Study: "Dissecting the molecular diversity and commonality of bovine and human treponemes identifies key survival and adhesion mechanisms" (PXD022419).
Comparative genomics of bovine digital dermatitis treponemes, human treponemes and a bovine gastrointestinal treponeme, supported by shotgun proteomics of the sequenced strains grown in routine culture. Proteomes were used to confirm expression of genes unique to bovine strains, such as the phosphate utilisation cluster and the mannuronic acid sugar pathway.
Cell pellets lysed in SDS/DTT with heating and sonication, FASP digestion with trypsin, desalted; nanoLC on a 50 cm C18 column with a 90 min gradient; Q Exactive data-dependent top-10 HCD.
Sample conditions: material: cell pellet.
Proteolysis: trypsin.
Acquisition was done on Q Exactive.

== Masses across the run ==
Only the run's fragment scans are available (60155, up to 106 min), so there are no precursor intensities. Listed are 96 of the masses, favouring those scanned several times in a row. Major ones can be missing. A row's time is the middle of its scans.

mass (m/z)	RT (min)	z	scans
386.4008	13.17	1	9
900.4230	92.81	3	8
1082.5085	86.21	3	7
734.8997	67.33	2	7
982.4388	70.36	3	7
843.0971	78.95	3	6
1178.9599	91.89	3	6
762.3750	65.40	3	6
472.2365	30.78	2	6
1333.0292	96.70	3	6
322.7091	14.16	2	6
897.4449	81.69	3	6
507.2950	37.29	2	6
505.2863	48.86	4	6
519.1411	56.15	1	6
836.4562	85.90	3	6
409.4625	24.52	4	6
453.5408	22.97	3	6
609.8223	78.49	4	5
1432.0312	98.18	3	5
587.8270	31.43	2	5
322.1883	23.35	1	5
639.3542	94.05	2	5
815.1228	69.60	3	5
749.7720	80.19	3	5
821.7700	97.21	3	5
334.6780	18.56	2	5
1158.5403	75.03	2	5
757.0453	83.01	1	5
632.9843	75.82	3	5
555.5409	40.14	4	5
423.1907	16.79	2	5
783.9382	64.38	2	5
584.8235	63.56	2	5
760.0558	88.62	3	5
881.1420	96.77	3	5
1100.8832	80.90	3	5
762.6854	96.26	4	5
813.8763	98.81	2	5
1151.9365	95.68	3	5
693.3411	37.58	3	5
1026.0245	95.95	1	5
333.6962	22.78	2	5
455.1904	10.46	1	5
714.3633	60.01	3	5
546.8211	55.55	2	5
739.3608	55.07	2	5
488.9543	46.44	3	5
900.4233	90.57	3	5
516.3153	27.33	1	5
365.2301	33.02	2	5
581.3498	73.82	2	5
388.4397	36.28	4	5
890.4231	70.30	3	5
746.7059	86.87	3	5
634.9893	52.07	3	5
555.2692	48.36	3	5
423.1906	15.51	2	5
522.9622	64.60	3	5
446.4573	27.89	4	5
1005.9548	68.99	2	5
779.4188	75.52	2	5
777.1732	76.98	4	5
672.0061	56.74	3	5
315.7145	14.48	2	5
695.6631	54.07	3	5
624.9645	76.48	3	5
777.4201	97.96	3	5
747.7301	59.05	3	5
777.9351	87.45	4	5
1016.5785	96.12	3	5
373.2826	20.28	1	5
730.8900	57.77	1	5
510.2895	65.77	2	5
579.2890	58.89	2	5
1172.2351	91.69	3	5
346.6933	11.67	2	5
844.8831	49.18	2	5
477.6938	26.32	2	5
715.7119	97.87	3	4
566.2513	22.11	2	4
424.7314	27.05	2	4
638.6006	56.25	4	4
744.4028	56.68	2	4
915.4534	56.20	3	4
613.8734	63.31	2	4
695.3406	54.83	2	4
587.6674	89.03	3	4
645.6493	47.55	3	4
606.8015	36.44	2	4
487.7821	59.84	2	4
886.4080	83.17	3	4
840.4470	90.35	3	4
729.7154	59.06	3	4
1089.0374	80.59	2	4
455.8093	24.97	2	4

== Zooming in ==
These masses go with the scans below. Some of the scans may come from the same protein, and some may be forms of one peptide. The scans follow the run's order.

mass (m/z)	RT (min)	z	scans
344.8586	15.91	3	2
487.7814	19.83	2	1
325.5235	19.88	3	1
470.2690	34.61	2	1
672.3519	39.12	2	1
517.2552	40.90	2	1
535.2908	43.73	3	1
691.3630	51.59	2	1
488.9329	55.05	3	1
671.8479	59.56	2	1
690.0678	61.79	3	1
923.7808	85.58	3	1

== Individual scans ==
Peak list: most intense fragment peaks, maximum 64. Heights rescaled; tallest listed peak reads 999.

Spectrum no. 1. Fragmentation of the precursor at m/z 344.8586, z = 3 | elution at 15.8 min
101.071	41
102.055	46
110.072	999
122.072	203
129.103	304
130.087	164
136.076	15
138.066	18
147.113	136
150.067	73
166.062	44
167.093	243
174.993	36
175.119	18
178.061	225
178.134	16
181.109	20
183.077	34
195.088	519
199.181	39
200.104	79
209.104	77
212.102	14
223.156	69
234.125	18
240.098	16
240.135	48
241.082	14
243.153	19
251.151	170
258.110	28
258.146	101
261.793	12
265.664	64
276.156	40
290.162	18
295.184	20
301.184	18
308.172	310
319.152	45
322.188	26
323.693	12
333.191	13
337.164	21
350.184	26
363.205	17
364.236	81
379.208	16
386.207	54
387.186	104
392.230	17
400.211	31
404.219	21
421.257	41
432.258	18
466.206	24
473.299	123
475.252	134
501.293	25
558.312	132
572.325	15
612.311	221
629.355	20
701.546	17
Rank 1: GHLLHAQEK (99%)
Peak annotations: immonium Q at 101.071; immonium E at 102.055; immonium H at 110.072; y1-H2O at 129.103; y1-NH3 at 130.087; y1 at 147.113; a2 at 167.093; internal HA-CO at 181.109; b2 at 195.088; internal AQ at 200.104; internal HA at 209.104; internal HL-CO at 223.156; internal QE-H2O at 240.098; internal HL at 251.151; internal QE at 258.110; y2-H2O at 258.146; y2 at 276.156; b3-H2O at 290.162; b3 at 308.172; internal LHA at 322.188; internal HAQ at 337.164; y6^2 at 363.205; internal HLL at 364.236; b7^2 at 379.208; y3-H2O at 386.207; y3-NH3 at 387.186; y3 at 404.219; b4 at 421.257; internal HAQE at 466.206; y4 at 475.252; internal HLLH at 501.293; b5 at 558.312; y5 at 612.311; b6 at 629.355

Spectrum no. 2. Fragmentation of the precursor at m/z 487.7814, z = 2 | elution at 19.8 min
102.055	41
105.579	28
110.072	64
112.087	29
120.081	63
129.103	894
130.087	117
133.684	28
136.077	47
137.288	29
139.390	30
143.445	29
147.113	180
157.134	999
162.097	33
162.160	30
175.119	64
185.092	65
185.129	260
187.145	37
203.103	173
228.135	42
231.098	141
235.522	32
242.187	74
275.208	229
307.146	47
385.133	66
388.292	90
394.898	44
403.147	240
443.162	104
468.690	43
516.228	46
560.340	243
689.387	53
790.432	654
Rank 1: ALTEGDIKK (99%)
Peak annotations: immonium E at 102.055; y1-H2O at 129.103; y1-NH3 at 130.087; y1 at 147.113; a2 at 157.134; b2 at 185.129; internal TE-CO at 203.103; internal TE at 231.098; internal IK at 242.187; y2 at 275.208; y3 at 388.292; internal TEGD at 403.147; y5 at 560.340; y6 at 689.387; y7 at 790.432

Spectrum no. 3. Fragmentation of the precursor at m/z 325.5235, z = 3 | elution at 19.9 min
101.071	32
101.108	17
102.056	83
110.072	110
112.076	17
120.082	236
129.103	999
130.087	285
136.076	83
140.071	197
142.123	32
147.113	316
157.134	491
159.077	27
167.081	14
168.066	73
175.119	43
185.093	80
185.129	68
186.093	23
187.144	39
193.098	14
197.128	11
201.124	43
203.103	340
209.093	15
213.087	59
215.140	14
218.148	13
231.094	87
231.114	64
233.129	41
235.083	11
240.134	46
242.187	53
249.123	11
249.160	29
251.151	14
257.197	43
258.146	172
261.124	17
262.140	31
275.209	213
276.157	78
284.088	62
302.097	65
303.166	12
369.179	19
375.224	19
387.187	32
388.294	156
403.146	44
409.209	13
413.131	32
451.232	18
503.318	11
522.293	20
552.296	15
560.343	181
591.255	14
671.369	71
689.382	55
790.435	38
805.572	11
Same neutral mass as scan 2, in a different charge state and at about the same time. The peaks in common include that scan's b2, y1, y2, y3, y5, y6 and y7.
Rank 1: ALTEGDIKK (99%)
Peak annotations: immonium K at 101.108; immonium E at 102.056; y1-H2O at 129.103; y1-NH3 at 130.087; y1 at 147.113; a2 at 157.134; b2 at 185.129; y2-H2O at 257.197; y2 at 275.209; internal EGD-H2O at 284.088; internal EGD at 302.097; y3 at 388.294; internal TEGD at 403.146; y4 at 503.318; y5 at 560.343; y6-H2O at 671.369; y6 at 689.382; y7 at 790.435

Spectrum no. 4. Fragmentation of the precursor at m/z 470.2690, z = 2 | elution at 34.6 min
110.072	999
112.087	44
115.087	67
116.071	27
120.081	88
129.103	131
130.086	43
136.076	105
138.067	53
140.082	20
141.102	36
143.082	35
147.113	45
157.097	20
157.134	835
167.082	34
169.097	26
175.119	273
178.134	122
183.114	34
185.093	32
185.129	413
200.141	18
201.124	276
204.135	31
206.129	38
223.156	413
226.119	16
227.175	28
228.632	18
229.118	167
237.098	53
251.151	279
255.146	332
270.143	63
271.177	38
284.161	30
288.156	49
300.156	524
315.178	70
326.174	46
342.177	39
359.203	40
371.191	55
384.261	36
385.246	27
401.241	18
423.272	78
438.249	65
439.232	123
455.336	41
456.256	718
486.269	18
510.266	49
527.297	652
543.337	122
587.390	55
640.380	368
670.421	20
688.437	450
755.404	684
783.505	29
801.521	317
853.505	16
Rank 1: ALDIAPSPR (99%)
Peak annotations: immonium R-NH3 at 112.087; internal AP-CO at 141.102; internal PS-CO at 157.097; a2 at 157.134; internal PS-H2O at 167.082; internal AP at 169.097; y1 at 175.119; internal PS at 185.093; b2 at 185.129; internal LD-CO at 201.124; y4^2 at 228.632; internal LD at 229.118; y2-NH3 at 255.146; b3 at 300.156; y3-NH3 at 342.177; y3 at 359.203; y4-H2O at 438.249; y4-NH3 at 439.232; y4 at 456.256; y5-NH3 at 510.266; y5 at 527.297; y6 at 640.380; y7 at 755.404

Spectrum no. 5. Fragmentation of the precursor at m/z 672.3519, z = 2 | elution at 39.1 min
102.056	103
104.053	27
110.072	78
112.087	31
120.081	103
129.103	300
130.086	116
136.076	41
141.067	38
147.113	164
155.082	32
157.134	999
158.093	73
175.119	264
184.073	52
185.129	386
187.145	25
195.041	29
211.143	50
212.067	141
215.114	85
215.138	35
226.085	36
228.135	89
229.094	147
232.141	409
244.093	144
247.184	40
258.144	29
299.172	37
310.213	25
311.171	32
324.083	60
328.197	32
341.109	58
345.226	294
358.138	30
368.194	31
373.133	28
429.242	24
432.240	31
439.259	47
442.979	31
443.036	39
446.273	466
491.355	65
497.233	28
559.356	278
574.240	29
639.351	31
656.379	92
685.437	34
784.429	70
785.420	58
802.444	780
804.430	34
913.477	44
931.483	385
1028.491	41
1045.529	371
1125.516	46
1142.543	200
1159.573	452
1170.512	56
Rank 1: ALNNEENLTLGR (99%)
Peak annotations: immonium E at 102.056; immonium R-NH3 at 112.087; a2 at 157.134; y1-NH3 at 158.093; y1 at 175.119; b2 at 185.129; internal LT-CO at 187.145; y2-NH3 at 215.114; internal LT at 215.138; internal NE-H2O at 226.085; internal LN at 228.135; internal NN at 229.094; y2 at 232.141; internal NE at 244.093; b3 at 299.172; y3-NH3 at 328.197; y3 at 345.226; internal NNE at 358.138; internal NEE at 373.133; y4-NH3 at 429.242; y4 at 446.273; y5 at 559.356; y6-NH3 at 656.379; y7-H2O at 784.429; y7-NH3 at 785.420; y7 at 802.444; y8-H2O at 913.477; y8 at 931.483; y9 at 1045.529; y10-NH3 at 1142.543; y10 at 1159.573

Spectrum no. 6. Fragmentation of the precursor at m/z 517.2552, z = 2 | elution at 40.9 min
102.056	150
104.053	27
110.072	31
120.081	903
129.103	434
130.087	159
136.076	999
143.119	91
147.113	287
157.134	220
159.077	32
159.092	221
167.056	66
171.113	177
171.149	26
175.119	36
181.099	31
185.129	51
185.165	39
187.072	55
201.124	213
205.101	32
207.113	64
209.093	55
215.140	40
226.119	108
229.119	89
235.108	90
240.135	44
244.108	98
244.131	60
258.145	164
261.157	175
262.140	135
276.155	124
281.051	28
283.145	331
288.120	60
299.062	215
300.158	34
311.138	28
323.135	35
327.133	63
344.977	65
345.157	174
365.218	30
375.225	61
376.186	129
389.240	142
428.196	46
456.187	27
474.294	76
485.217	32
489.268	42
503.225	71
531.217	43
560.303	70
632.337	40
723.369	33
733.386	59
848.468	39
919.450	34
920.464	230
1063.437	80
Rank 1: FYYAIDNK (99%)
Peak annotations: immonium F at 120.081; y1-H2O at 129.103; y1-NH3 at 130.087; immonium Y at 136.076; y1 at 147.113; internal AI-CO at 157.134; internal AI at 185.129; internal ID-CO at 201.124; internal YA-CO at 207.113; internal ID at 229.119; internal YA at 235.108; y2-NH3 at 244.131; y2 at 261.157; a2 at 283.145; b2 at 311.138; internal YY at 327.133; y3 at 376.186; y4 at 489.268; y5 at 560.303; y6 at 723.369
Likely co-fragmented peptide: IGETGWIEK (2+), giving b2 at 171.113; y2 at 276.155; b3 at 300.158; y3 at 389.240; y5 at 632.337; y6 at 733.386; y8 at 919.450

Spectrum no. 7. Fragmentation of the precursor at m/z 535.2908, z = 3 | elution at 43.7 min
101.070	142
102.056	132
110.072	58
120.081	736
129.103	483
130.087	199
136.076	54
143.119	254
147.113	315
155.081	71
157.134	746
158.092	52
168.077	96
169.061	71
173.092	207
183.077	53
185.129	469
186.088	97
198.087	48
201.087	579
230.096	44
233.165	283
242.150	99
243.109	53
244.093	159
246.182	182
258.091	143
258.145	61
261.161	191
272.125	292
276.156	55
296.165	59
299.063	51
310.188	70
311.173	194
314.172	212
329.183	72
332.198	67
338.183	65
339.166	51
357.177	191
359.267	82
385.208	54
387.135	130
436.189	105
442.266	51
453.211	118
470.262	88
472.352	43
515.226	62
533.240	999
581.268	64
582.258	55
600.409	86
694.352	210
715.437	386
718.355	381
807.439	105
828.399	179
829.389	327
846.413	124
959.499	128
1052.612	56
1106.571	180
Rank 1: LAEALFLQGKPC(cam)EK (99%)
Peak annotations: immonium Q at 101.070; immonium E at 102.056; immonium F at 120.081; y1-H2O at 129.103; y1-NH3 at 130.087; y1 at 147.113; a2 at 157.134; internal QG-CO at 158.092; internal AE-CO at 173.092; internal AE-H2O at 183.077; b2 at 185.129; internal QG at 186.088; internal AE at 201.087; internal PC(cam)-CO at 230.096; internal LF-CO at 233.165; internal LQ at 242.150; internal PC(cam) at 258.091; y2-H2O at 258.145; internal LF at 261.161; internal AEA at 272.125; y2 at 276.156; b3-H2O at 296.165; b3 at 314.172; internal ALF at 332.198; b4 at 385.208; internal PC(cam)E at 387.135; y3 at 436.189; y4-H2O at 515.226; y4 at 533.240; y6 at 718.355; y7-H2O at 828.399; y7-NH3 at 829.389; y7 at 846.413; y8 at 959.499; y9 at 1106.571

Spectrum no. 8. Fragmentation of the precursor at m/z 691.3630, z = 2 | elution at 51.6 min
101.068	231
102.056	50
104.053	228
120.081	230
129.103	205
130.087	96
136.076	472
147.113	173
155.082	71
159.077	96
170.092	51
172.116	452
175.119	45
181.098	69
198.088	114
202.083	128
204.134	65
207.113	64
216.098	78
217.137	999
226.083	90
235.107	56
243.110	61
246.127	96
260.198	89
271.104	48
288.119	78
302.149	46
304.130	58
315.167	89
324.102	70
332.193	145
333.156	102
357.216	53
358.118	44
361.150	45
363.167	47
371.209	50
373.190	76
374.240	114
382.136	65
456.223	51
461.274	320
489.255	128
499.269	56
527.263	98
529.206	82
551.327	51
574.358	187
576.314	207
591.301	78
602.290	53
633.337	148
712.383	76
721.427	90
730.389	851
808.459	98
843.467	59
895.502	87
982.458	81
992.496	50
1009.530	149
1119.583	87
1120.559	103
Rank 1: MIQNSSFLSNLK (99%)
Peak annotations: immonium M at 104.053; immonium F at 120.081; y1-H2O at 129.103; y1-NH3 at 130.087; y1 at 147.113; a2 at 217.137; y2 at 260.198; internal LSN at 315.167; y3-NH3 at 357.216; b3 at 373.190; y3 at 374.240; y4 at 461.274; y5 at 574.358; y6 at 721.427; y7 at 808.459; y9 at 1009.530; y10-H2O at 1119.583; y10-NH3 at 1120.559
Likely co-fragmented peptide: GGTYC(cam)IPGPFGAGK (2+), giving y2 at 204.134; b3 at 216.098; y4 at 332.193; y6 at 576.314; y7 at 633.337; y8 at 730.389

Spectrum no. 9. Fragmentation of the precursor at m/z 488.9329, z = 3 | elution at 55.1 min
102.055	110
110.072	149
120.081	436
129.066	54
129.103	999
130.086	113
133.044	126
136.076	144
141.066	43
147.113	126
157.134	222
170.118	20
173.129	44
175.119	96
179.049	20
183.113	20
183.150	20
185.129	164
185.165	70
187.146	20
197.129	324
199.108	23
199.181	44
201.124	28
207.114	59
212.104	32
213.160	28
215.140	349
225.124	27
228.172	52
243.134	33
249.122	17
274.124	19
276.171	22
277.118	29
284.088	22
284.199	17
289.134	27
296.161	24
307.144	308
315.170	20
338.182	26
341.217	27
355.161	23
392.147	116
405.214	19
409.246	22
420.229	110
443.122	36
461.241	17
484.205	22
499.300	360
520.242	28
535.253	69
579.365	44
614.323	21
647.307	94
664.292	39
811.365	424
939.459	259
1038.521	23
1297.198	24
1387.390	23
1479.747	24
Rank 1: ELALVKFEDLC(cam)K (99%)
Peak annotations: a1 at 102.055; immonium F at 120.081; y1-H2O at 129.103; y1-NH3 at 130.086; immonium C(cam) at 133.044; y1 at 147.113; a2 at 215.140; b2-H2O at 225.124; b2 at 243.134; internal ALV at 284.199; y2-H2O at 289.134; b3-H2O at 296.161; y2 at 307.144; internal FED at 392.147; internal KFE at 405.214; b4-H2O at 409.246; y3 at 420.229; internal KFED at 520.242; y4 at 535.253; y5 at 664.292; y6 at 811.365; y7 at 939.459; y8 at 1038.521

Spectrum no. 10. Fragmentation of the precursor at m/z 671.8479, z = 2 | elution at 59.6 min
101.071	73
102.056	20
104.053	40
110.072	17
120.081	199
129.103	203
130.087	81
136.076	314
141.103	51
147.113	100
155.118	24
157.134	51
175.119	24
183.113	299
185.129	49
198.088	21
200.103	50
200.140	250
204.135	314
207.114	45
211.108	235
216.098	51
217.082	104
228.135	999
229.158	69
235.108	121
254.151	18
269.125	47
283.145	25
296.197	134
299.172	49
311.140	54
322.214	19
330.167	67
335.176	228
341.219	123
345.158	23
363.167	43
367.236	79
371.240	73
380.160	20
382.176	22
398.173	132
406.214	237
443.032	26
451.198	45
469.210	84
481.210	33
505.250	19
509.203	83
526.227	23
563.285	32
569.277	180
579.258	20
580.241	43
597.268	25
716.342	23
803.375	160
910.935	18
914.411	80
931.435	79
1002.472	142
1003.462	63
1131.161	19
Rank 1: LNLAQSFYAMGK (99%)
Peak annotations: immonium Q at 101.071; immonium M at 104.053; immonium F at 120.081; y1-H2O at 129.103; y1-NH3 at 130.087; immonium Y at 136.076; y1 at 147.113; internal LA-CO at 157.134; internal LA at 185.129; internal QS-H2O at 198.088; internal AQ at 200.103; a2 at 200.140; y2 at 204.135; internal SF-CO at 207.114; b2-NH3 at 211.108; internal QS at 216.098; b2 at 228.135; internal SF at 235.108; internal FY-CO at 283.145; internal NLA at 299.172; internal FY at 311.140; y3 at 335.176; b3 at 341.219; internal QSF-H2O at 345.158; internal QSF at 363.167; internal SFY-H2O at 380.160; internal FYA at 382.176; internal SFY at 398.173; y4 at 406.214; internal SFYA at 469.210; internal QSFY at 526.227; y5 at 569.277; y6 at 716.342; y7 at 803.375; y8-NH3 at 914.411; y8 at 931.435; y9 at 1002.472

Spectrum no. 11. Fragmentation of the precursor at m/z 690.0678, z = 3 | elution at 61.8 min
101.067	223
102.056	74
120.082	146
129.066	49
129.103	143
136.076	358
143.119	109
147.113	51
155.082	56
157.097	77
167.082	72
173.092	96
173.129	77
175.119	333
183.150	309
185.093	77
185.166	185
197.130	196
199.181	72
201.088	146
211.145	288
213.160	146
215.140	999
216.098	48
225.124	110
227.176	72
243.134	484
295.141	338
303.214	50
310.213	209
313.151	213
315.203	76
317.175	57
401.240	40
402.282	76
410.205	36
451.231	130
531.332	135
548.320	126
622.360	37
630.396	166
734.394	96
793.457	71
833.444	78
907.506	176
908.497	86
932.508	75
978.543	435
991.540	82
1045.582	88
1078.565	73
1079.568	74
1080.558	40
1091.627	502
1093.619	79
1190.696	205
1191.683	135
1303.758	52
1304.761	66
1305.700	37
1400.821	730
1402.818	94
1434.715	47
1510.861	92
Rank 1: ELLPSQPIVLANYVEVKR (99%)
Peak annotations: a1 at 102.056; immonium Y at 136.076; internal PS-CO at 157.097; internal PS-H2O at 167.082; y1 at 175.119; internal LP-CO at 183.150; internal PS at 185.093; internal IV-CO at 185.166; internal LL-CO at 199.181; internal LP at 211.145; internal IV at 213.160; a2 at 215.140; internal SQ at 216.098; b2-H2O at 225.124; internal LL at 227.176; b2 at 243.134; internal PSQ-H2O at 295.141; y2 at 303.214; internal PIV at 310.213; internal PSQ at 313.151; y3 at 402.282; internal PSQP at 410.205; y4 at 531.332; internal PSQPIV at 622.360; y5 at 630.396; y6 at 793.457; y7 at 907.506; y8 at 978.543; y9 at 1091.627; y10 at 1190.696; y11 at 1303.758; y11 M+1 at 1304.761; y12 at 1400.821; y13-H2O at 1510.861

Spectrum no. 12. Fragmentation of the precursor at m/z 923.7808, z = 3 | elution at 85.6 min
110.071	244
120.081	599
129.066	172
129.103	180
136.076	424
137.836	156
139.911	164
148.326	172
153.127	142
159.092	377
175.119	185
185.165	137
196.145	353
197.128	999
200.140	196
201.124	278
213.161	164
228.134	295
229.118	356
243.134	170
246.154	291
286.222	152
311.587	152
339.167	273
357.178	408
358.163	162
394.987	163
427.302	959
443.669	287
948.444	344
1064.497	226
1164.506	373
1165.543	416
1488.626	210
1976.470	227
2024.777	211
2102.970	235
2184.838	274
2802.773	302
Rank 1: QIDLEDIVQEVWHTDFSNPQEAR (60%)
Peak annotations: immonium H at 110.071; immonium F at 120.081; immonium W at 159.092; y1 at 175.119; y2 at 246.154; b3-H2O at 339.167; b3 at 357.178; y3-NH3 at 358.163; y8 at 948.444; y10 at 1164.506; b10-H2O at 1165.543

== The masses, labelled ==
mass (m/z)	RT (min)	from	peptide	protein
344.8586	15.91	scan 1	GHLLHAQEK	Tetratricopeptide repeat protein (A0AAE6ITK8)
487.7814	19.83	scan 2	ALTEGDIKK	Tetratricopeptide repeat protein (A0AAE6ITK8)
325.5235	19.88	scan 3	ALTEGDIKK	Tetratricopeptide repeat protein (A0AAE6ITK8)
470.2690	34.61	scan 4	ALDIAPSPR	Tetratricopeptide repeat protein (A0AAE6ITK8)
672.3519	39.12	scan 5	ALNNEENLTLGR	Tetratricopeptide repeat protein (A0AAE6ITK8)
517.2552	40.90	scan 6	FYYAIDNK	Tetratricopeptide repeat protein (A0AAE6ITK8)
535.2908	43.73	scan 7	LAEALFLQGKPC(cam)EK	Tetratricopeptide repeat protein (A0AAE6ITK8)
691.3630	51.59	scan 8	MIQNSSFLSNLK	Tetratricopeptide repeat protein (A0AAE6ITK8)
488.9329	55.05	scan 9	ELALVKFEDLC(cam)K	Tetratricopeptide repeat protein (A0AAE6ITK8)
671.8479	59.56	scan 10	LNLAQSFYAMGK	Tetratricopeptide repeat protein (A0AAE6ITK8)
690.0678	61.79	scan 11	ELLPSQPIVLANYVEVKR	Tetratricopeptide repeat protein (A0AAE6ITK8)
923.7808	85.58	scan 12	QIDLEDIVQEVWHTDFSNPQEAR (uncertain)	Tetratricopeptide repeat protein (A0AAE6ITK8), if the peptide is right

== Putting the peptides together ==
- Scans 1, 2, 3, 4, 5, 6, 7, 8, 9, 10 and 11: 10 peptides of Tetratricopeptide repeat protein (FUT82_08490, A0AAE6ITK8, Treponema phagedenis). These scans cover residues 250-261, 277-288, 344-364, 446-465, 510-523, 546-554, 564-581 and 669-677 of its 761 residues. Scan 12 may belong here too.